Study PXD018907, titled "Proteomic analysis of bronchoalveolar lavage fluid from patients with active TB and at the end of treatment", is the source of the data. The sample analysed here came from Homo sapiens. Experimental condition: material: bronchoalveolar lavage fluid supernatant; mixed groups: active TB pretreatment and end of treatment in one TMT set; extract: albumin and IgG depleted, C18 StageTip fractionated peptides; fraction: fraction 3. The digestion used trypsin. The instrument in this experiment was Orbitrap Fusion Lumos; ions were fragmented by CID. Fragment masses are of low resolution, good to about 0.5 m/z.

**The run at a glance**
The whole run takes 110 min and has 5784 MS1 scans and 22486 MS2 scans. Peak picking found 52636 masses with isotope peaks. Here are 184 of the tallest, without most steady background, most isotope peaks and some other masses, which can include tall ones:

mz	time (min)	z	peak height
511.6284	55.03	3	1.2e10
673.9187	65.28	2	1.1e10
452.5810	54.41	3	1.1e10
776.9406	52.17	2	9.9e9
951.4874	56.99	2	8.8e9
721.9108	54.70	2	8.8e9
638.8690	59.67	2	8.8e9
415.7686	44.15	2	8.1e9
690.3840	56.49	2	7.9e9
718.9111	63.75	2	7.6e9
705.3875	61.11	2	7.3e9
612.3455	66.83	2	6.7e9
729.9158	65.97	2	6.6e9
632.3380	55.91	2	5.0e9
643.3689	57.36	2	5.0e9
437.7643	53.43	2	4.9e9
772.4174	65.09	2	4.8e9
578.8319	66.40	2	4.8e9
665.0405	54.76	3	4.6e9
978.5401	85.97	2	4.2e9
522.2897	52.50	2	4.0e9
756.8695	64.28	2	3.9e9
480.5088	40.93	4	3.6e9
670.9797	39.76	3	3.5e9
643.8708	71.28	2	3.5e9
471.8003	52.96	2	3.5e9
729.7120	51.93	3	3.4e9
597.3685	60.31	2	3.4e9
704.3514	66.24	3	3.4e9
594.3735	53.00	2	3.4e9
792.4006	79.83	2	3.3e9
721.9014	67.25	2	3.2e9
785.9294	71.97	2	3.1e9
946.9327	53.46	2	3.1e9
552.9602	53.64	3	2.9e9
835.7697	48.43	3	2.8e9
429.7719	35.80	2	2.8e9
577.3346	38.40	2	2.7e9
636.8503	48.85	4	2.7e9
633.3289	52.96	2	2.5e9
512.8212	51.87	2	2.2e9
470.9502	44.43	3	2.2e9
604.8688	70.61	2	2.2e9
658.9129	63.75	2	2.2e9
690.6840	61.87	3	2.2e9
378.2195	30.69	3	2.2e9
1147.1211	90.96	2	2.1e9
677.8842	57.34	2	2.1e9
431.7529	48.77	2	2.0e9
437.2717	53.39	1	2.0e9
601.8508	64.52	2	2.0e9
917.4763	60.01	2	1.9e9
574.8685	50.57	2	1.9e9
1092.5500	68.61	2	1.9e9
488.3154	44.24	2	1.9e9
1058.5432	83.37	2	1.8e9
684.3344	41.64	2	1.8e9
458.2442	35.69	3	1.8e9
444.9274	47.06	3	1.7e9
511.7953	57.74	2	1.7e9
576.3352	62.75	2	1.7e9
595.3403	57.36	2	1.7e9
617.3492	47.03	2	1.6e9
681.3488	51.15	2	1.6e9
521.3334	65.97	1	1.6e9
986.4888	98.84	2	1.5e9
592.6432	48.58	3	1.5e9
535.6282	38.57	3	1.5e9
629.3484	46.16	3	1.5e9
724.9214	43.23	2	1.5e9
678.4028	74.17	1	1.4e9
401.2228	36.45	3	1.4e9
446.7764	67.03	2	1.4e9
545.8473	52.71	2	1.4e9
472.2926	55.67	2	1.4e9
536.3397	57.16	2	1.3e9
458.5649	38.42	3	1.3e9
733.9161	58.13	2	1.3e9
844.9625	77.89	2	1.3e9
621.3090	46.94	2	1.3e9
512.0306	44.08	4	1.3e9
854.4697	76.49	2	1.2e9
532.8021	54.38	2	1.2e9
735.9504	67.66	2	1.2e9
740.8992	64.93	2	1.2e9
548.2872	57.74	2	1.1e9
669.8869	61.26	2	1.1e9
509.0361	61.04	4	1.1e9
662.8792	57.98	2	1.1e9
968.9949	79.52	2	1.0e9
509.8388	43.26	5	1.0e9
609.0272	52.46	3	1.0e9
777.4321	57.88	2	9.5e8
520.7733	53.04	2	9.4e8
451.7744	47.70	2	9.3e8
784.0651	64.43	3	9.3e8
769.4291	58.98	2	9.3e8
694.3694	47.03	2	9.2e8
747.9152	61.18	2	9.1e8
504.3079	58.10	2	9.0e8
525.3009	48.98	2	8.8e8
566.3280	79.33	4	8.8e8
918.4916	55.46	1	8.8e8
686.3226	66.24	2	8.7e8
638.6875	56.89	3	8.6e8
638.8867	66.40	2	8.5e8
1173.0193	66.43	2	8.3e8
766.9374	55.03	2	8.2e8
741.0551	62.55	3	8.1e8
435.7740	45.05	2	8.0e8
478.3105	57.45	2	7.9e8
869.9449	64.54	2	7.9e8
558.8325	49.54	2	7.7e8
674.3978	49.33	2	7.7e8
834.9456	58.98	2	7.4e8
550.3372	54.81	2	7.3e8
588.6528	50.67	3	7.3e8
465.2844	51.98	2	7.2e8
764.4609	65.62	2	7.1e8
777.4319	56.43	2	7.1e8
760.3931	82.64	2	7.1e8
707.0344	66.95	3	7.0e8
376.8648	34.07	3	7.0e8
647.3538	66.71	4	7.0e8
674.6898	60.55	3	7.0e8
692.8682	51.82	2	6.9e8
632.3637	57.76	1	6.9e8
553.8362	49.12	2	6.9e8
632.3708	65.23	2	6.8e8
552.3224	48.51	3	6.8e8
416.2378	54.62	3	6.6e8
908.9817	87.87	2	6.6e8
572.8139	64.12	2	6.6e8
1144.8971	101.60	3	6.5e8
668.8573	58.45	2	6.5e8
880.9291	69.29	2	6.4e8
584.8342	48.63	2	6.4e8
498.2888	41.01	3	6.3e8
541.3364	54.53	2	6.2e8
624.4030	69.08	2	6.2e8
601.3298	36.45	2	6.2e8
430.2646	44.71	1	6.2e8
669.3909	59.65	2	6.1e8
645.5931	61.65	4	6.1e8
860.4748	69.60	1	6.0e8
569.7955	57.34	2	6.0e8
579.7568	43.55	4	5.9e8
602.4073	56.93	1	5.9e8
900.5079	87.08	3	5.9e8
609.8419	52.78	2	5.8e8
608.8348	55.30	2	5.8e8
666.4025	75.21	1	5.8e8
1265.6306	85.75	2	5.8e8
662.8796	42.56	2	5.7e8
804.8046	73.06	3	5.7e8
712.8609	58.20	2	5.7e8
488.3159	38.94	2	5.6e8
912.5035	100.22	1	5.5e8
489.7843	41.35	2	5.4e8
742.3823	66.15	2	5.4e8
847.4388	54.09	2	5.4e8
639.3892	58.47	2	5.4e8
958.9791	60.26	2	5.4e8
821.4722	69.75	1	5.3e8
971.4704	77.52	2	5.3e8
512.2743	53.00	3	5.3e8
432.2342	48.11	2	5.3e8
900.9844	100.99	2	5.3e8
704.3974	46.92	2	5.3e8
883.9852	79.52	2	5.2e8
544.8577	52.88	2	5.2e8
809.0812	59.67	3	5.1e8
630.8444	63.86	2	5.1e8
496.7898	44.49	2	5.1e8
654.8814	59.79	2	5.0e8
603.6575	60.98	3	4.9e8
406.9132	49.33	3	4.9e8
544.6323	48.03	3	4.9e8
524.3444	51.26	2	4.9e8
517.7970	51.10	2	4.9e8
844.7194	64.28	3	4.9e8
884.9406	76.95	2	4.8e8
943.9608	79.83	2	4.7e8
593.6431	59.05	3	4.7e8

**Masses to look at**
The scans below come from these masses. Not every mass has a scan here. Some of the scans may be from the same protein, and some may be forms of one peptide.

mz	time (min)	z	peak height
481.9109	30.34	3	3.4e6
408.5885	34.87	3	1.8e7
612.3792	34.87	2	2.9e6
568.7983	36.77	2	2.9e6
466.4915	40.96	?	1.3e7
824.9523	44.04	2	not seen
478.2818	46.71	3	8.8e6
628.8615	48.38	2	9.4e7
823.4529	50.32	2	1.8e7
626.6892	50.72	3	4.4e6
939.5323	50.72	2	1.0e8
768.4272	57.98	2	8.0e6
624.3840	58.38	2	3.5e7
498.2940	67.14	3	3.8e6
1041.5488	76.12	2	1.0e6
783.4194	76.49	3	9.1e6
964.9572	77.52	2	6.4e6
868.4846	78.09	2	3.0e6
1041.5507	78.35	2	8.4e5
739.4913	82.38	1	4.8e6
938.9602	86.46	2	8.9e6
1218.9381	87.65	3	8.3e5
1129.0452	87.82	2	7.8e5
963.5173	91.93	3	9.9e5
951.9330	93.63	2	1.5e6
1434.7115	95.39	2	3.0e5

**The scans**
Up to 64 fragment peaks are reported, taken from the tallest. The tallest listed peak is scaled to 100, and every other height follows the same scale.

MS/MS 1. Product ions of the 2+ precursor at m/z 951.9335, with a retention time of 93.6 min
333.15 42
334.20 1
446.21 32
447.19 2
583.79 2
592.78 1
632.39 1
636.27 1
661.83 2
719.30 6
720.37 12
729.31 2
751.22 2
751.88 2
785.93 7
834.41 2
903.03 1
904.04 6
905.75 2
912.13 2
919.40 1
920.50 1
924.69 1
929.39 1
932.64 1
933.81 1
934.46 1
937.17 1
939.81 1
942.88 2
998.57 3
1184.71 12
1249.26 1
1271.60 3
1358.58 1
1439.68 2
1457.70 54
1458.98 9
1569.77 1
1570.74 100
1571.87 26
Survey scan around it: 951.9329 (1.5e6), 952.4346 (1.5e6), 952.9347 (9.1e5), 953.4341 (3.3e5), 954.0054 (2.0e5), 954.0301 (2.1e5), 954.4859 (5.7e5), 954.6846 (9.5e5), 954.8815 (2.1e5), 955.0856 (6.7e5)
Interpreted peaks: 333.15 y3+ +PGC[+57.0215] | 446.21 y4+ +L | 719.30 y7+ +SSV | 998.57 b6+ | 1184.71 b8+ +SV | 1271.60 b9+ +S | 1358.58 b10+ +S | 1457.70 b11+ +V | 1570.74 b12+ +L | 1439.68 b11-H2O+ | 447.19 y4+ isotope | 1571.87 b12+ isotope
Plausible peptides:
* [+229.1629]-DLC[+57.0215]GC[+57.0215]YSVSSVLPGC[+57.0215]	fairly high
Protein: Immunoglobulin alpha-2 heavy chain (P0DOX2) (or a close relative)

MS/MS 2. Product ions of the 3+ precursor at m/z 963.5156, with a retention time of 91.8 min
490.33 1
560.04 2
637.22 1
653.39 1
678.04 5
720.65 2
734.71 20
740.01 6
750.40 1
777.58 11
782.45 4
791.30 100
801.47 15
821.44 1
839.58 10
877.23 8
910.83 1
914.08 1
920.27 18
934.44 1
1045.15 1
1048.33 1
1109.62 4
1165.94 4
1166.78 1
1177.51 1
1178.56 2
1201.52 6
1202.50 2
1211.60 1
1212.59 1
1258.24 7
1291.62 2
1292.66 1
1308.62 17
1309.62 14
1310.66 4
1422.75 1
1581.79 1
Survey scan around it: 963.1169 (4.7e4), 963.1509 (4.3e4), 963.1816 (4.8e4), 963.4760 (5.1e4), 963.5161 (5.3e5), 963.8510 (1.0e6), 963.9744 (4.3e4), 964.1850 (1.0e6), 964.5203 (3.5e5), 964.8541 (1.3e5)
Interpreted peaks: 801.47 y7+ | 1308.62 y12+ | 678.04 b10++ | 734.71 b11++ +L | 791.30 b12++ +L | 839.58 b13++ +P | 740.01 b18+++ | 1165.94 b19++ +L | 777.58 b19+++ | 920.27 b23+++ | 1291.62 y12-NH3+ | 1292.66 y12-NH3+ isotope | 1309.62 y12+ isotope
Plausible peptides:
* [+229.1629]-SGNTFRPEVHLLPPPSEELALNEL	fairly high
Protein: Immunoglobulin alpha-2 heavy chain (P0DOX2) (or a close relative)

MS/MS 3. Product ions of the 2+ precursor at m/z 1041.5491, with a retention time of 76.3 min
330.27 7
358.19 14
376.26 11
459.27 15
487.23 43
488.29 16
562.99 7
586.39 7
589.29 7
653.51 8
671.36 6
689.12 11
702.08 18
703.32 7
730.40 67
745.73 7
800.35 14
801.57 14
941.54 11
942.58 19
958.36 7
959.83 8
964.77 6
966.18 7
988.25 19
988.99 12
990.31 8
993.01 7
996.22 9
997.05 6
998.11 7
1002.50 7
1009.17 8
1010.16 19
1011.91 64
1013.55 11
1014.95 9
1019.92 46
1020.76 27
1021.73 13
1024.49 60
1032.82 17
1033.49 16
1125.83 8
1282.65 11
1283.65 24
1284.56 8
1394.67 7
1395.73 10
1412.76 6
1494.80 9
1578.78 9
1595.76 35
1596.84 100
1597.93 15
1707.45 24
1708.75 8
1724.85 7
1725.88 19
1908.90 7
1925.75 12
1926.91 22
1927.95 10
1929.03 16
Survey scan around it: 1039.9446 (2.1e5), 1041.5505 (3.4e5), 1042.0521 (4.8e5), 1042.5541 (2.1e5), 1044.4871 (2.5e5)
Interpreted peaks: 488.29 y4+ | 589.29 y5+ +T | 562.99 y10++ | 1282.65 y12+ +GT | 1595.76 y15+ +PSQ[+0.9840] | 1724.85 y16+ +E | 358.19 b1+ +[+229.1629]-Q | 487.23 b2+ +E | 800.35 b5+ +PSQ[+0.9840] | 958.36 b7+ +GT | 1578.78 y15-NH3+ | 941.54 b7-NH3+ | 330.27 a1+ | 459.27 a2+ | 1032.82 precursor-H2O++ | 1033.49 precursor-NH3++
Plausible peptides:
* [+229.1629]-QEPSQ[+0.9840]GTTTYAVTSILR	high
Protein: Immunoglobulin alpha-2 heavy chain (P0DOX2) (or a close relative)

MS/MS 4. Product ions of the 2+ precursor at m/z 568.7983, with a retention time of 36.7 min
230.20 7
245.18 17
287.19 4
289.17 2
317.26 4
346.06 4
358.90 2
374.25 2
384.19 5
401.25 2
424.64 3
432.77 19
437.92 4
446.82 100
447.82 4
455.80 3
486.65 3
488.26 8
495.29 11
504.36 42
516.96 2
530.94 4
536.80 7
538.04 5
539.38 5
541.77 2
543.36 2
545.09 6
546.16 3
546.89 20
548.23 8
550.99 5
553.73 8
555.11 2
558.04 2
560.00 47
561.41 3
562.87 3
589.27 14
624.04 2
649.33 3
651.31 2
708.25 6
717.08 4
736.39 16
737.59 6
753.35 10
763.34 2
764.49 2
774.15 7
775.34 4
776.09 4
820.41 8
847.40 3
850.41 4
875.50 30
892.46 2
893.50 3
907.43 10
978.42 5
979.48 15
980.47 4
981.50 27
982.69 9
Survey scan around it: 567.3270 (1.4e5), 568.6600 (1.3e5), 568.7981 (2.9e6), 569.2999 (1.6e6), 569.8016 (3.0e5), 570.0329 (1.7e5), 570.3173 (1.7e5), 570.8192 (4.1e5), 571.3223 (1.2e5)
Interpreted peaks: 245.18 y2+ +PE | 401.25 y3+ +R | 548.23 y4+ +F | 649.33 y5+ +T | 763.34 y6+ +N | 820.41 y7+ +G | 317.26 b1+ +[+229.1629]-S | 374.25 b2+ +G | 488.26 b3+ +N | 589.27 b4+ +T | 736.39 b5+ +F | 892.46 b6+ +R | 446.82 b6++ | 495.29 b7++ +P | 384.19 y3-NH3+ | 875.50 b6-NH3+ | 289.17 a1+ | 560.00 precursor-H2O++
Plausible peptides:
* [+229.1629]-SGNTFRPE	high
Protein: Immunoglobulin alpha-2 heavy chain (P0DOX2) (or a close relative)

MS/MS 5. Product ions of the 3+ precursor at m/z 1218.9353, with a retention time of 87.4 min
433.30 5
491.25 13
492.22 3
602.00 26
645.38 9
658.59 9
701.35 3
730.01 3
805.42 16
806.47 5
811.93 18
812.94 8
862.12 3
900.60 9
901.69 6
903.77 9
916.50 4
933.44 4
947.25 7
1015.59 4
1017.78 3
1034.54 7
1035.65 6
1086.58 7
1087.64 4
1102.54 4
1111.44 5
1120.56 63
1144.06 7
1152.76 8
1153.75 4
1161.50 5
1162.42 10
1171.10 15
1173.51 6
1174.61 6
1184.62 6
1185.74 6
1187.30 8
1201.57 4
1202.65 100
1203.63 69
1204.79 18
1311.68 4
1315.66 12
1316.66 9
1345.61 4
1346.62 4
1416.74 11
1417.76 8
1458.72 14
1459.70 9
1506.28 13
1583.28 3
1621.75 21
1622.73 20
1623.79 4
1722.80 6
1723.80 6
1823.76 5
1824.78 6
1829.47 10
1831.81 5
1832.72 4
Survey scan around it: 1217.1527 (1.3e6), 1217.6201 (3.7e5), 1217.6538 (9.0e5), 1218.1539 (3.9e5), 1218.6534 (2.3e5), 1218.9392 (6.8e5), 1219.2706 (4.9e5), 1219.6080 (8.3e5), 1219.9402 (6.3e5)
Interpreted peaks: 433.30 y2+ +GK[+229.1629] | 645.38 y4+ +PD | 805.42 y5+ +C[+57.0215] | 933.44 y6+ +Q | 1034.54 y7+ +T | 1202.65 y9+ +PA | 602.00 y9++ | 1315.66 y10+ +L | 658.59 y10++ | 1416.74 y11+ +T | 1831.81 y15+ | 1017.78 y17++ +TT | 491.25 b2+ +[+229.1629]-NF | 900.60 b6+ | 1015.59 b7+ +D | 1086.58 b8+ +A | 1173.51 b9+ +S | 1345.61 b11+ +GD | 1458.72 b12+ +L | 1621.75 b13+ +Y | 1722.80 b14+ +T | 1823.76 b15+ +T | 1184.62 y9-H2O+ | 492.22 b2+ isotope | 806.47 y5+ isotope | 901.69 b6+ isotope | 1035.65 y7+ isotope | 1203.63 y9+ isotope | 1316.66 y10+ isotope | 1346.62 b11+ isotope | 1417.76 y11+ isotope | 1459.70 b12+ isotope | 1622.73 b13+ isotope | 1723.80 b14+ isotope | 1824.78 b15+ isotope | 1832.72 y15+ isotope
Plausible peptides:
* [+229.1629]-NFPPSQDASGDLYTTSSQLTLPATQC[+57.0215]PDGK[+229.1629]	high
Protein: Immunoglobulin alpha-2 heavy chain (P0DOX2) (or a close relative)

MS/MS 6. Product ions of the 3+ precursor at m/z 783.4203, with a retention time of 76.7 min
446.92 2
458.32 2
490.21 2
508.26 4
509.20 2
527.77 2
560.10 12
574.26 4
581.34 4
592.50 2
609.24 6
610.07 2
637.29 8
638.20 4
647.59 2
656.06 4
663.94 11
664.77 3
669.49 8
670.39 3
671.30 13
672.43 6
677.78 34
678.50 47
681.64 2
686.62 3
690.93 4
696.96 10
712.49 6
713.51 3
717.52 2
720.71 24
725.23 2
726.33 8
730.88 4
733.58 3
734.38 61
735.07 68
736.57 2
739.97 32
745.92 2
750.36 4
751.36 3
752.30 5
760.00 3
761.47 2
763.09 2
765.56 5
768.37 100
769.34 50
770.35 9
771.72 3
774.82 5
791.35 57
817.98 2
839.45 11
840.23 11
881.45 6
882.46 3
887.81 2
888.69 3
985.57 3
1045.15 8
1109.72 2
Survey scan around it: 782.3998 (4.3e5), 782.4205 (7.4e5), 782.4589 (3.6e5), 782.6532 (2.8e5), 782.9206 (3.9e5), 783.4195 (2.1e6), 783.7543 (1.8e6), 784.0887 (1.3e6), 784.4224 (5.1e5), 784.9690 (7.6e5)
Compared with scan 2, the neutral mass is about 540.29 Da lighter. Recurring here: scan 2's b10++, b11++, b12++, b13++ and b18+++. Shifted by that mass: scan 2's y12+ to 768.37 (y7+ here).
Interpreted peaks: 574.26 y5+ | 671.30 y6+ +P | 768.37 y7+ +P | 881.45 y8+ +L | 677.78 b10++ | 734.38 b11++ +L | 791.35 b12++ +L | 839.45 b13++ +P | 696.96 b17+++ | 739.97 b18+++ +E | 750.36 y7-H2O+ | 560.10 b8++ or b13+++ | 672.43 y6+ isotope | 769.34 y7+ isotope | 882.46 y8+ isotope
Plausible peptides:
* [+229.1629]-SGNTFRPEVHLLPPPSEEL	high
Protein: Immunoglobulin alpha-2 heavy chain (P0DOX2) (or a close relative)

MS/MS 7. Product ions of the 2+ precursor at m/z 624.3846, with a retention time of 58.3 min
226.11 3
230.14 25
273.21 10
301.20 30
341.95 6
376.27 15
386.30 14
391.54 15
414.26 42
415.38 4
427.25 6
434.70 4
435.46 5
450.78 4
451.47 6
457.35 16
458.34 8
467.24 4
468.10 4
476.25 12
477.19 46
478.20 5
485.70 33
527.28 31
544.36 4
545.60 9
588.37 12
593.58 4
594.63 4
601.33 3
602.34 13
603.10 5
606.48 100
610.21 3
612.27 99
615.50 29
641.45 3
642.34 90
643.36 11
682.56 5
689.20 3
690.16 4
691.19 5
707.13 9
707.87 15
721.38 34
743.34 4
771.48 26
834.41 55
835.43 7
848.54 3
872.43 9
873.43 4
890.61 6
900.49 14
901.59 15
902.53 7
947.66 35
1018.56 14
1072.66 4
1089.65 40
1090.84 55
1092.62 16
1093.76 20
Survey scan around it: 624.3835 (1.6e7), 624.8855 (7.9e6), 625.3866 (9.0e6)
Interpreted peaks: 376.27 y1+ +K[+229.1629] | 477.19 y2+ +T | 606.48 y3+ +E | 721.38 y4+ +D | 834.41 y5+ +L | 947.66 y6+ +I | 301.20 b1+ +[+229.1629]-A | 414.26 b2+ +I | 527.28 b3+ +L | 642.34 b4+ +D | 771.48 b5+ +E | 872.43 b6+ +T | 588.37 y3-H2O+ | 273.21 a1+ | 386.30 a2+ | 615.50 precursor-H2O++ | 415.38 b2+ isotope | 478.20 y2+ isotope | 643.36 b4+ isotope | 835.43 y5+ isotope | 873.43 b6+ isotope
Plausible peptides:
* [+229.1629]-AILDETK[+229.1629]	high
Protein: Annexin A1 (ANXA1, P04083)

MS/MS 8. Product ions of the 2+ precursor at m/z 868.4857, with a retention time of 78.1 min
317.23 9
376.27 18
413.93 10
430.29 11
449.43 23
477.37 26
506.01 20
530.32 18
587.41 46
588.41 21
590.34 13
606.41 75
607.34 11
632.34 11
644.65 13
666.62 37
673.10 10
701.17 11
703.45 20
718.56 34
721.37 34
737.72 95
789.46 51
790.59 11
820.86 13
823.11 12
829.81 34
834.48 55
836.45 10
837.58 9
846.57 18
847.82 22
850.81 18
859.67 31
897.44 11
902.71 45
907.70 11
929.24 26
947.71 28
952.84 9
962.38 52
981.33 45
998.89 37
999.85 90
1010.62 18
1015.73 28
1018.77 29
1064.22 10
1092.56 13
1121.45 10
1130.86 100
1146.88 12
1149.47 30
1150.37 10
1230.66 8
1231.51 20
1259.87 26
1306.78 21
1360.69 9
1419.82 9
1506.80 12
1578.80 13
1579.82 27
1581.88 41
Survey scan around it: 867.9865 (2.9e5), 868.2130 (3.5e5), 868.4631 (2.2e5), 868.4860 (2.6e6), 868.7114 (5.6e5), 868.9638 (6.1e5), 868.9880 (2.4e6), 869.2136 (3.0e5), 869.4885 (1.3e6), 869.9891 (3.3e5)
Relative to scan 7, this peptide measures about 488.20 Da heavier. Recurring here: scan 7's y1+, y2+, y3+, y4+, y5+ and y6+. Moved by the same mass: scan 7's b1+ to 789.46 (b5+ here), b2+ to 902.71 (b6+ here), b3+ to 1015.73 (b7+ here), b4+ to 1130.86 (b8+ here), b5+ to 1259.87 (b9+ here).
Interpreted peaks: 376.27 y1+ +K[+229.1629] | 477.37 y2+ +T | 606.41 y3+ +E | 721.37 y4+ +D | 834.48 y5+ +L | 947.71 y6+ +I | 1018.77 y7+ +A | 1146.88 y8+ +Q | 1306.78 y9+ +C[+57.0215] | 1419.82 y10+ +L | 317.23 b1+ +[+229.1629]-S | 430.29 b2+ +L | 590.34 b3+ +C[+57.0215] | 718.56 b4+ +Q | 789.46 b5+ +A | 902.71 b6+ +I | 1015.73 b7+ +L | 1130.86 b8+ +D | 1259.87 b9+ +E | 1360.69 b10+ +T | 703.45 y4-H2O+ | 859.67 precursor-H2O++ | 607.34 y3+ isotope | 790.59 b5+ isotope
Plausible peptides:
* [+229.1629]-SLC[+57.0215]QAILDETK[+229.1629]	high
Protein: Annexin A1 (ANXA1, P04083)

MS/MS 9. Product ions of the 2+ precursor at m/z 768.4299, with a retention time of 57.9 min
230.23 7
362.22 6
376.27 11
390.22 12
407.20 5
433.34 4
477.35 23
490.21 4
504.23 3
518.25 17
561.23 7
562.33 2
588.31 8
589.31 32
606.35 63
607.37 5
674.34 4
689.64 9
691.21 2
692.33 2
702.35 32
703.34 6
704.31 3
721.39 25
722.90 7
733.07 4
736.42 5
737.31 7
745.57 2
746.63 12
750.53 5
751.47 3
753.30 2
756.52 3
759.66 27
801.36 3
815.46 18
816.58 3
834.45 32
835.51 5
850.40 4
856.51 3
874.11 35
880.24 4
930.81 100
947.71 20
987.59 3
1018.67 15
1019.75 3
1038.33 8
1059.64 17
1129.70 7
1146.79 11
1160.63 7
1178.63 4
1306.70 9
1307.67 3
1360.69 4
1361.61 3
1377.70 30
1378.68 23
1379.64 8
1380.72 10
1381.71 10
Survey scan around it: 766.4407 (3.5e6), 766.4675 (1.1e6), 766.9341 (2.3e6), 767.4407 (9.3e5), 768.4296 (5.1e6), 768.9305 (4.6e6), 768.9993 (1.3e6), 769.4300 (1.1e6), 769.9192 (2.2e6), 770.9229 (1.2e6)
Relative to scan 8, this peptide measures about 200.11 Da lighter. The peaks in common include that scan's y1+, y2+, y3+, y4+, y5+, y6+, y7+ and y8+. Moved by the same mass: scan 8's b3+ to 390.22 (b1+ here), b4+ to 518.25 (b2+ here), b5+ to 589.31 (b3+ here), b6+ to 702.35 (b4+ here), b7+ to 815.46 (b5+ here).
Interpreted peaks: 376.27 y1+ +K[+229.1629] | 477.35 y2+ +T | 606.35 y3+ +E | 721.39 y4+ +D | 834.45 y5+ +L | 947.71 y6+ +I | 1018.67 y7+ +A | 1146.79 y8+ +Q | 390.22 b1+ +[+229.1629]-C[+57.0215] | 518.25 b2+ +Q | 589.31 b3+ +A | 702.35 b4+ +I | 815.46 b5+ +L | 1059.64 b7+ +DE | 1160.63 b8+ +T | 588.31 y3-H2O+ | 1129.70 y8-NH3+ | 362.22 a1+ | 490.21 a2+ | 561.23 a3+ | 759.66 precursor-H2O++ | 607.37 y3+ isotope | 835.51 y5+ isotope | 1019.75 y7+ isotope
Plausible peptides:
* [+229.1629]-C[+57.0215]QAILDETK[+229.1629]	high
Protein: Annexin A1 (ANXA1, P04083)

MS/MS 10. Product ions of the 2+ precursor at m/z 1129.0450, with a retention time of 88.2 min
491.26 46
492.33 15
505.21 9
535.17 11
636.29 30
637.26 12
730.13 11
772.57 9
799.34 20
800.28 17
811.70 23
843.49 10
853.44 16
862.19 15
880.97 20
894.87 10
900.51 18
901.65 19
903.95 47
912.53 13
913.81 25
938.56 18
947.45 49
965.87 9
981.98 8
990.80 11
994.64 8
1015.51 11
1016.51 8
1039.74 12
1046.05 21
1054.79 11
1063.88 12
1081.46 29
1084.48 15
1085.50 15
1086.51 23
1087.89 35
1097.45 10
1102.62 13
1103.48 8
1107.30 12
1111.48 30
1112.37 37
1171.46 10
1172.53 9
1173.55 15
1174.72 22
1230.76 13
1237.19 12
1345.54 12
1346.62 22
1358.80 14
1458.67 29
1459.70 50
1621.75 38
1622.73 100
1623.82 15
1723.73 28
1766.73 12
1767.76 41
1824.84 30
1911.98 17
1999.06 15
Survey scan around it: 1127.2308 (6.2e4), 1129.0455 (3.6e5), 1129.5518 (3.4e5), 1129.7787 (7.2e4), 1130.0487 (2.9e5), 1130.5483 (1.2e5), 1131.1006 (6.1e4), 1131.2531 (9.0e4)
Compared with scan 5, this peptide measures about 1397.71 Da lighter. Shared peaks include scan 5's b2+, b6+, b7+, b8+, b9+, b11+, b12+ and b13+.
Interpreted peaks: 535.17 y5+ | 636.29 y6+ +T | 799.34 y7+ +Y | 912.53 y8+ +L | 1084.48 y10+ +GD | 1171.46 y11+ +S | 1766.73 y17+ | 491.26 b2+ +[+229.1629]-NF | 900.51 b6+ | 1015.51 b7+ +D | 1086.51 b8+ +A | 1173.55 b9+ +S | 1345.54 b11+ +GD | 1458.67 b12+ +L | 1621.75 b13+ +Y | 492.33 b2+ isotope | 637.26 y6+ isotope | 1016.51 b7+ isotope | 1172.53 y11+ isotope
Plausible peptides:
* [+229.1629]-NFPPSQDASGDLYTTSSQL	high
Protein: Immunoglobulin alpha-2 heavy chain (P0DOX2) (or a close relative)

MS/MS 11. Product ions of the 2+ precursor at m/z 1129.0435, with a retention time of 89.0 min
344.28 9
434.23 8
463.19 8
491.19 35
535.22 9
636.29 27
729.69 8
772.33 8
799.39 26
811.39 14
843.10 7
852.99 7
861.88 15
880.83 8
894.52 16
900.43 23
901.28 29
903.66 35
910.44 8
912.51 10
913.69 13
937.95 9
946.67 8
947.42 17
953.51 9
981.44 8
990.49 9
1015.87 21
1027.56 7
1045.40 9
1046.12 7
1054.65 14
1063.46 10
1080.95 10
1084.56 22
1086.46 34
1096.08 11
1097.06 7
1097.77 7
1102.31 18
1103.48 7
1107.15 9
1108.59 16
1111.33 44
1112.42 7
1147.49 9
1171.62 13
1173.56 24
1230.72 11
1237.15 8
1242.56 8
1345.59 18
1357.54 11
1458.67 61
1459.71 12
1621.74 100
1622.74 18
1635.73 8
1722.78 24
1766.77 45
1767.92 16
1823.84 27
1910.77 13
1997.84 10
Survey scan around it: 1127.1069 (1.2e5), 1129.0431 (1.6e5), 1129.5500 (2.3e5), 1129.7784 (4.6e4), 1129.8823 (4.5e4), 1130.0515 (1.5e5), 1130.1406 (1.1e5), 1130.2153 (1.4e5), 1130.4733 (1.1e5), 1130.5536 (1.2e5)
Same precursor as scan 10. Shared peaks include that scan's b13+, y5+, y6+, y7+, y8+, y10+, y11+ and y17+.
Interpreted peaks: 434.23 y4+ | 535.22 y5+ +T | 636.29 y6+ +T | 799.39 y7+ +Y | 912.51 y8+ +L | 1027.56 y9+ +D | 1084.56 y10+ +G | 1171.62 y11+ +S | 1242.56 y12+ +A | 1357.54 y13+ +D | 1766.77 y17+ | 344.28 b1+ +[+229.1629]-N | 491.19 b2+ +F | 772.33 b5+ +PPS | 900.43 b6+ +Q | 1086.46 b8+ +DA | 1173.56 b9+ +S | 1345.59 b11+ +GD | 1458.67 b12+ +L | 1621.74 b13+ +Y | 1722.78 b14+ +T | 1823.84 b15+ +T | 1910.77 b16+ +S | 1997.84 b17+ +S | 894.52 y8-H2O+ | 463.19 a2+ | 1459.71 b12+ isotope | 1622.74 b13+ isotope | 1767.92 y17+ isotope
Plausible peptides:
* [+229.1629]-NFPPSQDASGDLYTTSSQL	high
Protein: Immunoglobulin alpha-2 heavy chain (P0DOX2) (or a close relative)

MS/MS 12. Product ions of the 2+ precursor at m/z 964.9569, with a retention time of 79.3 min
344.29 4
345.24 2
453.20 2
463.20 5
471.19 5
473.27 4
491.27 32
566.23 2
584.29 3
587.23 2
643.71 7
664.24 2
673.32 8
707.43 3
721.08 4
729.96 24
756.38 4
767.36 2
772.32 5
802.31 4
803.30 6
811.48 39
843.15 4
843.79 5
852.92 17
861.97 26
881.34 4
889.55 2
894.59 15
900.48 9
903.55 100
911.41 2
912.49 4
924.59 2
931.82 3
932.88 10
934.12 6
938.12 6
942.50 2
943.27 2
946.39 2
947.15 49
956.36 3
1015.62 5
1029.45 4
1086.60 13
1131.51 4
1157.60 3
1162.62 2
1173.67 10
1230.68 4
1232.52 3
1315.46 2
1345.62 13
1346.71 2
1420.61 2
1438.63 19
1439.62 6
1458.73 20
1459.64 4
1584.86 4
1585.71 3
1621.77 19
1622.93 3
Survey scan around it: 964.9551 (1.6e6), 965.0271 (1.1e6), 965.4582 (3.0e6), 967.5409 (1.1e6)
Relative to scan 11, this peptide measures about 328.17 Da lighter. Shared peaks include that scan's b2+, b5+, b6+, b8+, b9+, b11+, b12+ and b13+. Shifted by that mass: that scan's y7+ to 471.19 (y4+ here), y8+ to 584.29 (y5+ here), y10+ to 756.38 (y7+ here), y13+ to 1029.45 (y10+ here), y17+ to 1438.63 (y14+ here).
Interpreted peaks: 471.19 y4+ | 584.29 y5+ +L | 756.38 y7+ +GD | 1029.45 y10+ +DAS | 1157.60 y11+ +Q | 1438.63 y14+ +PPS | 344.29 b1+ +[+229.1629]-N | 491.27 b2+ +F | 772.32 b5+ +PPS | 900.48 b6+ +Q | 1015.62 b7+ +D | 1086.60 b8+ +A | 1173.67 b9+ +S | 1230.68 b10+ +G | 1345.62 b11+ +D | 1458.73 b12+ +L | 1621.77 b13+ +Y | 453.20 y4-H2O+ | 566.23 y5-H2O+ | 1420.61 y14-H2O+ | 473.27 b2-H2O+ | 463.20 a2+ | 1346.71 b11+ isotope | 1439.62 y14+ isotope | 1459.64 b12+ isotope | 1622.93 b13+ isotope
Plausible peptides:
* [+229.1629]-NFPPSQDASGDLYTTS	high
Protein: Immunoglobulin alpha-2 heavy chain (P0DOX2) (or a close relative)

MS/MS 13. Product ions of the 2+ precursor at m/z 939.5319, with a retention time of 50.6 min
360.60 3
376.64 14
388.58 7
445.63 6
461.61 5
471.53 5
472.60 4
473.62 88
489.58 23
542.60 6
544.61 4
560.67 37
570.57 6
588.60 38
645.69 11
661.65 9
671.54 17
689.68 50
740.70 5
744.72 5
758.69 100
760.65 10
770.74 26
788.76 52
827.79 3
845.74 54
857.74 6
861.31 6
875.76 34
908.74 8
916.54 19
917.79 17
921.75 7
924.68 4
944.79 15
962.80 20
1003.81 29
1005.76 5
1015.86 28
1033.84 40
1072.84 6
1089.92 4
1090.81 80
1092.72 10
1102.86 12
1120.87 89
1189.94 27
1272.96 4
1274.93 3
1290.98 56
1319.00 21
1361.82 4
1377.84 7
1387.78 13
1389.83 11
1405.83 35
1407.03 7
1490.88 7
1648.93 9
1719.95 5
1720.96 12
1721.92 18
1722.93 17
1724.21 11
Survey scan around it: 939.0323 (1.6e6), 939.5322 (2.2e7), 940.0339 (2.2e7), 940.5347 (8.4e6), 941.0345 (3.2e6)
Interpreted peaks: 376.64 y1+ +K[+229.1629] | 473.62 y2+ +P | 560.67 y3+ +S | 661.65 y4+ +T | 758.69 y5+ +P | 845.74 y6+ +S | 1003.81 y8+ +SA | 1090.81 y9+ +S | 1189.94 y10+ +V | 1290.98 y11+ +T | 388.58 b2+ +[+229.1629]-GT | 489.58 b3+ +T | 588.60 b4+ +V | 689.68 b5+ +T | 788.76 b6+ +V | 875.76 b7+ +S | 962.80 b8+ +S | 1033.84 b9+ +A | 1120.87 b10+ +S | 1319.00 b12+ +PT | 542.60 y3-H2O+ | 740.70 y5-H2O+ | 827.79 y6-H2O+ | 1072.84 y9-H2O+ | 1272.96 y11-H2O+ | 471.53 b3-H2O+ | 570.57 b4-H2O+ | 671.54 b5-H2O+ | 770.74 b6-H2O+ | 857.74 b7-H2O+ | 944.79 b8-H2O+ | 1015.86 b9-H2O+ | 1102.86 b10-H2O+ | 360.60 a2+ | 461.61 a3+ | 760.65 a6+ | 1005.76 a9+
Plausible peptides:
* [+229.1629]-GTTVTVSSASPTSPK[+229.1629]	high
Protein: Immunoglobulin alpha-2 heavy chain (P0DOX2)

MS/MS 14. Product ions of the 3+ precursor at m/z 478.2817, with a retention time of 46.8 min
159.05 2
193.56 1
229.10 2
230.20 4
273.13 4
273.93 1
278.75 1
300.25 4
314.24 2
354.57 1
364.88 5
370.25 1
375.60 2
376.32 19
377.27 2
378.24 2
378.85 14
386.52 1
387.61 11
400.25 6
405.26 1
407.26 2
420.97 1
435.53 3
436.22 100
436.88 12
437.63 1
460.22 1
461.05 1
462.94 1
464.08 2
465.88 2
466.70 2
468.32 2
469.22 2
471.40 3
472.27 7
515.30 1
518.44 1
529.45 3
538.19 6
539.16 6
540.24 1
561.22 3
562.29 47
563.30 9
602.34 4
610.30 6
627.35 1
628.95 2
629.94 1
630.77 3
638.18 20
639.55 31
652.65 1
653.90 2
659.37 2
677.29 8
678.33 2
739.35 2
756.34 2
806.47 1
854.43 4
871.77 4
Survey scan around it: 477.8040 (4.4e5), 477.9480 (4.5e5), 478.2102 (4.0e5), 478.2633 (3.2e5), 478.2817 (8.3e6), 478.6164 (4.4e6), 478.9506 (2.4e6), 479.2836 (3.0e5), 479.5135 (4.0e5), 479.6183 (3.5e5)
Interpreted peaks: 376.32 y1+ +K[+229.1629] | 562.29 y2+ +W | 677.29 y3+ +D | 378.85 b5++ | 436.22 b6++ +D | 529.45 b7++ +W | 659.37 y3-H2O+ | 468.32 b2-NH3+ | 854.43 b6-NH3+ | 377.27 y1+ isotope | 563.30 y2+ isotope | 678.33 y3+ isotope
Plausible peptides:
* [+229.1629]-RVAAEDWK[+229.1629]	high
Protein: Immunoglobulin alpha-2 heavy chain (P0DOX2) (or a close relative)

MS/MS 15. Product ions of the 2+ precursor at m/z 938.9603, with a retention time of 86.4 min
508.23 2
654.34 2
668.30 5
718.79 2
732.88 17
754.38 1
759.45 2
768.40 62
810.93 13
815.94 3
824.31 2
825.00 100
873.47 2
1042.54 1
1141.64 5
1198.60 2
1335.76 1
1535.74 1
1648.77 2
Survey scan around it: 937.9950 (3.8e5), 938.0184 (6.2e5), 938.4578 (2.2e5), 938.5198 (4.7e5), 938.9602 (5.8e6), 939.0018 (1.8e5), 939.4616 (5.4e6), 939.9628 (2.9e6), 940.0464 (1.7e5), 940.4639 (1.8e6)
Interpreted peaks: 1042.54 b7+ | 1141.64 b8+ +V | 1198.60 b9+ +G | 1335.76 b10+ +H | 668.30 b10++ | 732.88 b11++ +E | 1535.74 b12+ +A | 768.40 b12++ | 1648.77 b13+ +L | 825.00 b13++ | 873.47 b14++ +P | 815.94 b13-H2O++
Plausible peptides:
* [+229.1629]-GETFSC[+57.0215]MVGHEALPL	high
Protein: Immunoglobulin alpha-2 heavy chain (P0DOX2) (or a close relative)

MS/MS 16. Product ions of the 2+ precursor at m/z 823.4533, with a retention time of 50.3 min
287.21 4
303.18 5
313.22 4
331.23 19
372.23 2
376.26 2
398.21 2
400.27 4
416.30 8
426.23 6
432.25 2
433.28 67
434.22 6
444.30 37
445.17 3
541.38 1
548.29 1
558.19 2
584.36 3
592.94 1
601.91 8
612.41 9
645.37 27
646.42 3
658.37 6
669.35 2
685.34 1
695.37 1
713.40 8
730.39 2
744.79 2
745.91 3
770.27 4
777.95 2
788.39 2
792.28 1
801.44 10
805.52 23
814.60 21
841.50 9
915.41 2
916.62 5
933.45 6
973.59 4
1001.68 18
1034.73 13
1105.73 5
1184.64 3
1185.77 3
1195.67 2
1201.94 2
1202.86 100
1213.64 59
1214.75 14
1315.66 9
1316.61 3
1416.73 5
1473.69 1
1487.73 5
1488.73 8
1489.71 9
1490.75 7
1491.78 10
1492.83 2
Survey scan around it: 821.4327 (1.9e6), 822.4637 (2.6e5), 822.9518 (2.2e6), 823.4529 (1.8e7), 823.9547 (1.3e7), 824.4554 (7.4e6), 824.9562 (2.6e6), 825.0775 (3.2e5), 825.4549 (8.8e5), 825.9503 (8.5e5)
Against scan 5, the neutral mass is about 2008.89 Da lighter. Recurring here: scan 5's y2+, y4+, y5+, y6+, y9+, y9++, y10+ and y10++.
Interpreted peaks: 376.26 y1+ +K[+229.1629] | 433.28 y2+ +G | 548.29 y3+ +D | 645.37 y4+ +P | 805.52 y5+ +C[+57.0215] | 933.45 y6+ +Q | 1202.86 y9+ +PAT | 601.91 y9++ | 1315.66 y10+ +L | 658.37 y10++ | 331.23 b1+ +[+229.1629]-T | 444.30 b2+ +L | 541.38 b3+ +P | 612.41 b4+ +A | 713.40 b5+ +T | 841.50 b6+ +Q | 1001.68 b7+ +C[+57.0215] | 1213.64 b9+ +PD | 788.39 y5-NH3+ | 1184.64 y9-H2O+ | 426.23 b2-H2O+ | 1195.67 b9-H2O+ | 303.18 a1+ | 584.36 a4+ | 973.59 a7+ | 416.30 a2+ or y2-NH3+ | 814.60 precursor-H2O++ | 434.22 y2+ isotope | 445.17 b2+ isotope | 646.42 y4+ isotope | 1185.77 y9-H2O+ isotope | 1214.75 b9+ isotope | 1316.61 y10+ isotope
Plausible peptides:
* [+229.1629]-TLPATQC[+57.0215]PDGK[+229.1629]	high
Protein: Immunoglobulin alpha-2 heavy chain (P0DOX2) (or a close relative)

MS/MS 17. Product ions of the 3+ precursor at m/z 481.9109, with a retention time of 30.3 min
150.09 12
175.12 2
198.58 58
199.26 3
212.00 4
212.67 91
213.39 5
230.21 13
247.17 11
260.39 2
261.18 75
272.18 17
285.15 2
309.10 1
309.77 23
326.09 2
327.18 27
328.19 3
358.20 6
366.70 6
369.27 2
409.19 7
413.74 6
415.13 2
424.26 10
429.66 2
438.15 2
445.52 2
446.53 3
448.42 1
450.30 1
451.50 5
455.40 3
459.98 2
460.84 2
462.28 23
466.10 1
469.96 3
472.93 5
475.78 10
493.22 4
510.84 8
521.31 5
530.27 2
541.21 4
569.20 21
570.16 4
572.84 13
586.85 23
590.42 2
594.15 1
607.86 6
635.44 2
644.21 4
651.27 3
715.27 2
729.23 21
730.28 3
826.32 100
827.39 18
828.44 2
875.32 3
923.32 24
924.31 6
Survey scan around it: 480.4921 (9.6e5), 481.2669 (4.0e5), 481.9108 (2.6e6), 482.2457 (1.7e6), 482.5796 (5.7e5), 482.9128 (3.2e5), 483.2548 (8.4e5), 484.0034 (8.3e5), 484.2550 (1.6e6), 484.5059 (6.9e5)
Interpreted peaks: 175.12 y1+ +R | 272.18 y2+ +P | 409.19 y3+ +H | 569.20 y4+ +C[+57.0215] | 285.15 y4++ | 729.23 y5+ +C[+57.0215] | 826.32 y6+ +P | 413.74 y6++ | 923.32 y7+ +P | 462.28 y7++ | 510.84 y8++ +P | 327.18 b1+ +[+229.1629]-P | 424.26 b2+ +P | 212.67 b2++ | 521.31 b3+ +P | 261.18 b3++ | 309.77 b4++ +P | 358.20 b5++ +P | 875.32 b6+ +C[+57.0215] | 586.85 b8++ +C[+57.0215]H | 493.22 a3+ | 475.78 precursor-H2O+++ | 570.16 y4+ isotope | 730.28 y5+ isotope | 827.39 y6+ isotope | 924.31 y7+ isotope
Plausible peptides:
* [+229.1629]-PPPPPC[+57.0215]C[+57.0215]HPR	high
Protein: Immunoglobulin alpha-2 heavy chain (P0DOX2) (or a close relative)

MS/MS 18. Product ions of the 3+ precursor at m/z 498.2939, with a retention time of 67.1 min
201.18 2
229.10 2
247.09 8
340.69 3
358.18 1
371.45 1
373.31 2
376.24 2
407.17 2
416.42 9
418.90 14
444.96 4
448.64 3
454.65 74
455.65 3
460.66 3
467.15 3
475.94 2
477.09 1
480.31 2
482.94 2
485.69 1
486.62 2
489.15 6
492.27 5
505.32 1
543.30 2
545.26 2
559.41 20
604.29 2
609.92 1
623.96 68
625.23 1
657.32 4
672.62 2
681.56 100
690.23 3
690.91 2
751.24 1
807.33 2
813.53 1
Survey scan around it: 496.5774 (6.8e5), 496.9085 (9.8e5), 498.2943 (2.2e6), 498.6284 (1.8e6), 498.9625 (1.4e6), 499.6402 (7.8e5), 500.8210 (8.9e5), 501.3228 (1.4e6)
Interpreted peaks: 247.09 y2+ +DL | 376.24 y3+ +E | 489.15 y4+ +L | 657.32 y6+ +PA | 407.17 y7++ +R | 543.30 b3+ +[+229.1629]-LSL | 340.69 b4++ +H | 418.90 b5++ +R | 559.41 b8++ +PAL | 623.96 b9++ +E | 416.42 b9+++ | 681.56 b10++ +D | 454.65 b10+++ | 492.27 precursor-H2O+++
Plausible peptides:
* [+229.1629]-LSLHRPALEDL	high
Protein: Immunoglobulin alpha-2 heavy chain (P0DOX2) (or a close relative)

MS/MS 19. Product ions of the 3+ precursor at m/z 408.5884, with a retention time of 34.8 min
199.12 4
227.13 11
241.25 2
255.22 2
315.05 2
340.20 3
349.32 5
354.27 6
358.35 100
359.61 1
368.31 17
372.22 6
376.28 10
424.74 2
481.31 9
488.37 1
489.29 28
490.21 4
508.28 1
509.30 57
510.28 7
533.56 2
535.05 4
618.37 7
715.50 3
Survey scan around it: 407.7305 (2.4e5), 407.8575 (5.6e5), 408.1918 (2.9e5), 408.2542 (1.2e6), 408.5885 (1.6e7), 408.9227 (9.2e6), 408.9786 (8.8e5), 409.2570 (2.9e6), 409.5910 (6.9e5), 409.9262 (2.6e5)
Interpreted peaks: 376.28 y1+ +K[+229.1629] | 489.29 y2+ +L | 618.37 y3+ +E | 715.50 y4+ +P | 358.35 y4++ | 372.22 b2+ +[+229.1629]-AA | 509.30 b3+ +H | 255.22 b3++ | 368.31 b5++ +PE | 349.32 y4-H2O++ | 354.27 b2-H2O+ | 481.31 a3+ | 490.21 y2+ isotope | 510.28 b3+ isotope
Plausible peptides:
* [+229.1629]-AAHPELK[+229.1629]	high
Protein: Immunoglobulin alpha-2 heavy chain (P0DOX2) (or a close relative)

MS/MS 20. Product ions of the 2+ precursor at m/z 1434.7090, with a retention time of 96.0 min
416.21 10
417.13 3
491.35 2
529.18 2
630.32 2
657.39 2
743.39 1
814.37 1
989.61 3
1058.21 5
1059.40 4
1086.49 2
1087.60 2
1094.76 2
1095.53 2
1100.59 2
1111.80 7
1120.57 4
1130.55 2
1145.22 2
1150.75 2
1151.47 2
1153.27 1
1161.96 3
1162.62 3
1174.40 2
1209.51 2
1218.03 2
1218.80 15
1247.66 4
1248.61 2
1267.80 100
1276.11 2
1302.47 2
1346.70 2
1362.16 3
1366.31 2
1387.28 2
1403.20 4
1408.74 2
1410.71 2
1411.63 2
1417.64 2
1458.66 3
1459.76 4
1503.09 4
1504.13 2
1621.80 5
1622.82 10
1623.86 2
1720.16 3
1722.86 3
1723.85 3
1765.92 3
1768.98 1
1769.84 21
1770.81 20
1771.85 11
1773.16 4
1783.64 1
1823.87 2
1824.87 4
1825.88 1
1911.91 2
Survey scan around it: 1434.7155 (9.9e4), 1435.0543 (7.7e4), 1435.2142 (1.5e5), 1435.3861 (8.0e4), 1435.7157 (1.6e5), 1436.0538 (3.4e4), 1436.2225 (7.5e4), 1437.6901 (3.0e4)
Against scan 10, this peptide measures about 611.33 Da heavier. Shared peaks include that scan's b12+. Shifted by that mass: that scan's y6+ to 1247.66 (y12+ here), y7+ to 1410.71 (y13+ here).
Interpreted peaks: 416.21 y4+ | 630.32 y6+ +TL | 743.39 y7+ +L | 1247.66 y12+ | 1410.71 y13+ +Y | 1458.66 b12+ | 1722.86 b14+ +YT | 1823.87 b15+ +T | 1765.92 y17-NH3+ | 657.39 a4+ | 417.13 y4+ isotope | 1248.61 y12+ isotope | 1411.63 y13+ isotope | 1723.85 b14+ isotope
Plausible peptides:
* [+229.1629]-NFPPSQDASGDLYTTSSQLTLPATQ	fairly high
Protein: Immunoglobulin alpha-2 heavy chain (P0DOX2) (or a close relative)

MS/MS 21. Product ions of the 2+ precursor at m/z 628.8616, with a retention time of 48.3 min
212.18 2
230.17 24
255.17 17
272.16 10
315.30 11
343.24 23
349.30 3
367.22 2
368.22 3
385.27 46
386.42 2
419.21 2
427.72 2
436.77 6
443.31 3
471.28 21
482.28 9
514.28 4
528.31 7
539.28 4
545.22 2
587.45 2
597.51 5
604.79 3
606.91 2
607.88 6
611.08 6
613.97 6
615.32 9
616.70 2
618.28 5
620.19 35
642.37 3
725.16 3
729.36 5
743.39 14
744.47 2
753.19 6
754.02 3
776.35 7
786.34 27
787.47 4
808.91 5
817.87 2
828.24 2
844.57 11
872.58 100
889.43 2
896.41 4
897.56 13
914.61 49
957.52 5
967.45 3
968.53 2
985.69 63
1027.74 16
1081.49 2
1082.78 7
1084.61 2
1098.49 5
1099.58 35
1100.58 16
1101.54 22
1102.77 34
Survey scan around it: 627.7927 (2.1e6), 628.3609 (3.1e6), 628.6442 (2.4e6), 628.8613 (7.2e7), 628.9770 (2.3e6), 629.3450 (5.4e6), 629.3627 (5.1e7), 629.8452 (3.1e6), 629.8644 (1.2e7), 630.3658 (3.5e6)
Interpreted peaks: 272.16 y2+ +PR | 385.27 y3+ +L | 514.28 y4+ +E | 642.37 y5+ +Q | 729.36 y6+ +S | 786.34 y7+ +G | 914.61 y8+ +Q | 343.24 b1+ +[+229.1629]-L | 471.28 b2+ +Q | 528.31 b3+ +G | 615.32 b4+ +S | 743.39 b5+ +Q | 872.58 b6+ +E | 985.69 b7+ +L | 255.17 y2-NH3+ | 367.22 y3-H2O+ | 368.22 y3-NH3+ | 896.41 y8-H2O+ | 967.45 b7-H2O+ | 315.30 a1+ | 443.31 a2+ | 957.52 a7+ | 620.19 precursor-H2O++ | 386.42 y3+ isotope | 744.47 b5+ isotope | 787.47 y7+ isotope
Plausible peptides:
* [+229.1629]-LQGSQELPR	high
Protein: Immunoglobulin alpha-2 heavy chain (P0DOX2) (or a close relative)

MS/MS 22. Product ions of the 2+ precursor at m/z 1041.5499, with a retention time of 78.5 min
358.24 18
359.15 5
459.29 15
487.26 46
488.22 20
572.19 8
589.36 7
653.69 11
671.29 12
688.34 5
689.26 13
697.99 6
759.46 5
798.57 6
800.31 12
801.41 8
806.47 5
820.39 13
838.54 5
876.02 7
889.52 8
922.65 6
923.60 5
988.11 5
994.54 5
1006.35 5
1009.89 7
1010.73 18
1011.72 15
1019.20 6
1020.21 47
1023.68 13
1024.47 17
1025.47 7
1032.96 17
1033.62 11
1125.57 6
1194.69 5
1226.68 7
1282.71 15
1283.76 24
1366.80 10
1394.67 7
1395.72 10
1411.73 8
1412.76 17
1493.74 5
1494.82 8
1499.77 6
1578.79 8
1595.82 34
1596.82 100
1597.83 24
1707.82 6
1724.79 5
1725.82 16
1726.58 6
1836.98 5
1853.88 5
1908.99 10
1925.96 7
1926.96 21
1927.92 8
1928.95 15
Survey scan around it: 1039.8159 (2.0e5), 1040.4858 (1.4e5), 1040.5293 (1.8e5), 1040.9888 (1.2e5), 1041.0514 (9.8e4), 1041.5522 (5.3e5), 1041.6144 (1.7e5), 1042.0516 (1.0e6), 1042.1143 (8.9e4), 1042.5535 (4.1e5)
Same precursor as scan 3, but 2 min later. Recurring here: that scan's b1+, b2+, b5+, y5+, y12+, y15+ and y16+.
Interpreted peaks: 589.36 y5+ | 688.34 y6+ +V | 759.46 y7+ +A | 922.65 y8+ +Y | 1023.68 y9+ +T | 1282.71 y12+ +GTT | 1411.73 y13+ +Q[+0.9840] | 1595.82 y15+ +PS | 798.57 y15++ | 1724.79 y16+ +E | 358.24 b1+ +[+229.1629]-Q | 487.26 b2+ +E | 671.29 b4+ +PS | 800.31 b5+ +Q[+0.9840] | 1493.74 b12+ | 1578.79 y15-NH3+ | 1707.82 y16-NH3+ | 459.29 a2+ | 359.15 b1+ isotope
Plausible peptides:
* [+229.1629]-QEPSQ[+0.9840]GTTTYAVTSILR	low
Protein: Immunoglobulin alpha-2 heavy chain (P0DOX2) (or a close relative), if the peptide is right

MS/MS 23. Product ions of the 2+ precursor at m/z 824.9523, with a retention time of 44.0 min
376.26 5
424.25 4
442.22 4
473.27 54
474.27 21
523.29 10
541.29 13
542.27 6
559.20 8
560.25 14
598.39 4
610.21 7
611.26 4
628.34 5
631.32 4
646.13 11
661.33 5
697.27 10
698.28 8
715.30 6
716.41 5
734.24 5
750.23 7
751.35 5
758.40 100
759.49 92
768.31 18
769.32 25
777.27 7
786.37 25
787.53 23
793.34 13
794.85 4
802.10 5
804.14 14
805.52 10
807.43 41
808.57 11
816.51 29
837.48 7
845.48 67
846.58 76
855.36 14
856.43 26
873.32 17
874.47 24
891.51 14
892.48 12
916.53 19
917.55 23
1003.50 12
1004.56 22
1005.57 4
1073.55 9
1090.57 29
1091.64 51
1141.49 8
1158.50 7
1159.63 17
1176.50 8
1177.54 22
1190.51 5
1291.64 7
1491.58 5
Relative to scan 13, this peptide measures about 229.16 Da lighter. The peaks in common include that scan's y1+, y2+, y3+, y4+, y5+, y6+, y8+ and y9+. Moved by the same mass: scan 13's b6+ to 559.20, b10+ to 891.51.
Interpreted peaks: 376.26 y1+ +K[+229.1629] | 473.27 y2+ +P | 560.25 y3+ +S | 661.33 y4+ +T | 758.40 y5+ +P | 845.48 y6+ +S | 916.53 y7+ +A | 1003.50 y8+ +S | 1090.57 y9+ +S | 559.20 b6+ | 891.51 b10+ | 1176.50 b13+ +PTS | 1073.55 y9-NH3+ | 442.22 b5-H2O+ | 541.29 b6-H2O+ | 628.34 b7-H2O+ | 715.30 b8-H2O+ | 786.37 b9-H2O+ | 873.32 b10-H2O+ | 1158.50 b13-H2O+ | 646.13 y11++ or b7+ | 474.27 y2+ isotope
Plausible peptides:
* GTTVTVSSASPTSPK[+229.1629]	high
Protein: Immunoglobulin alpha-2 heavy chain (P0DOX2)

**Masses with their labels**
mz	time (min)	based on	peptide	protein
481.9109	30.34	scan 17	[+229.1629]-PPPPPC[+57.0215]C[+57.0215]HPR	Immunoglobulin alpha-2 heavy chain (P0DOX2) (or a close relative)
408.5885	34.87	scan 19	[+229.1629]-AAHPELK[+229.1629]	Immunoglobulin alpha-2 heavy chain (P0DOX2) (or a close relative)
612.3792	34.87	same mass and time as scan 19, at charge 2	[+229.1629]-AAHPELK[+229.1629]	Immunoglobulin alpha-2 heavy chain (P0DOX2) (or a close relative)
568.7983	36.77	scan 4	[+229.1629]-SGNTFRPE	Immunoglobulin alpha-2 heavy chain (P0DOX2) (or a close relative)
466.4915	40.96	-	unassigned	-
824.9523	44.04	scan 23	GTTVTVSSASPTSPK[+229.1629]	Immunoglobulin alpha-2 heavy chain (P0DOX2)
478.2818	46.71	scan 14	[+229.1629]-RVAAEDWK[+229.1629]	Immunoglobulin alpha-2 heavy chain (P0DOX2) (or a close relative)
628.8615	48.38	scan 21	[+229.1629]-LQGSQELPR	Immunoglobulin alpha-2 heavy chain (P0DOX2) (or a close relative)
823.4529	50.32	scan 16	[+229.1629]-TLPATQC[+57.0215]PDGK[+229.1629]	Immunoglobulin alpha-2 heavy chain (P0DOX2) (or a close relative)
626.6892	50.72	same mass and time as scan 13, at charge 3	[+229.1629]-GTTVTVSSASPTSPK[+229.1629]	Immunoglobulin alpha-2 heavy chain (P0DOX2)
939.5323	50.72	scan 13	[+229.1629]-GTTVTVSSASPTSPK[+229.1629]	Immunoglobulin alpha-2 heavy chain (P0DOX2)
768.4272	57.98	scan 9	[+229.1629]-C[+57.0215]QAILDETK[+229.1629]	ANXA1
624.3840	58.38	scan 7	[+229.1629]-AILDETK[+229.1629]	ANXA1
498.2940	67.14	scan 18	[+229.1629]-LSLHRPALEDL	Immunoglobulin alpha-2 heavy chain (P0DOX2) (or a close relative)
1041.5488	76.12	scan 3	[+229.1629]-QEPSQ[+0.9840]GTTTYAVTSILR	Immunoglobulin alpha-2 heavy chain (P0DOX2) (or a close relative)
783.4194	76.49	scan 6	[+229.1629]-SGNTFRPEVHLLPPPSEEL	Immunoglobulin alpha-2 heavy chain (P0DOX2) (or a close relative)
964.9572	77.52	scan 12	[+229.1629]-NFPPSQDASGDLYTTS	Immunoglobulin alpha-2 heavy chain (P0DOX2) (or a close relative)
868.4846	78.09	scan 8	[+229.1629]-SLC[+57.0215]QAILDETK[+229.1629]	ANXA1
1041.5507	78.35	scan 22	[+229.1629]-QEPSQ[+0.9840]GTTTYAVTSILR (uncertain)	Immunoglobulin alpha-2 heavy chain (P0DOX2) (or a close relative), if the peptide is right
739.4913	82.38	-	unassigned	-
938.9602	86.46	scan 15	[+229.1629]-GETFSC[+57.0215]MVGHEALPL	Immunoglobulin alpha-2 heavy chain (P0DOX2) (or a close relative)
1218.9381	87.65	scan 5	[+229.1629]-NFPPSQDASGDLYTTSSQLTLPATQC[+57.0215]PDGK[+229.1629]	Immunoglobulin alpha-2 heavy chain (P0DOX2) (or a close relative)
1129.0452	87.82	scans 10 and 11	[+229.1629]-NFPPSQDASGDLYTTSSQL	Immunoglobulin alpha-2 heavy chain (P0DOX2) (or a close relative)
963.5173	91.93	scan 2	[+229.1629]-SGNTFRPEVHLLPPPSEELALNEL	Immunoglobulin alpha-2 heavy chain (P0DOX2) (or a close relative)
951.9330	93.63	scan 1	[+229.1629]-DLC[+57.0215]GC[+57.0215]YSVSSVLPGC[+57.0215]	Immunoglobulin alpha-2 heavy chain (P0DOX2) (or a close relative)
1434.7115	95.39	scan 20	[+229.1629]-NFPPSQDASGDLYTTSSQLTLPATQ	Immunoglobulin alpha-2 heavy chain (P0DOX2) (or a close relative)

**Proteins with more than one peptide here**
- Scans 1, 2, 3, 4, 5, 6, 10, 11, 12, 13, 14, 15, 16, 17, 18, 19, 20, 21 and 23: 17 peptides of Immunoglobulin alpha-2 heavy chain (P0DOX2). These scans cover residues 108-122, 167-196, 219-239, 280-294, 308-314, 324-347, 367-375, 385-408 and 410-424 of its 455 residues. 16 of the peptides could also come from a close relative. Scan 22 may belong here too.
- Scans 7, 8 and 9: 3 peptides of Annexin A1 (ANXA1, P04083). These scans cover residues 322-332 of its 346 residues.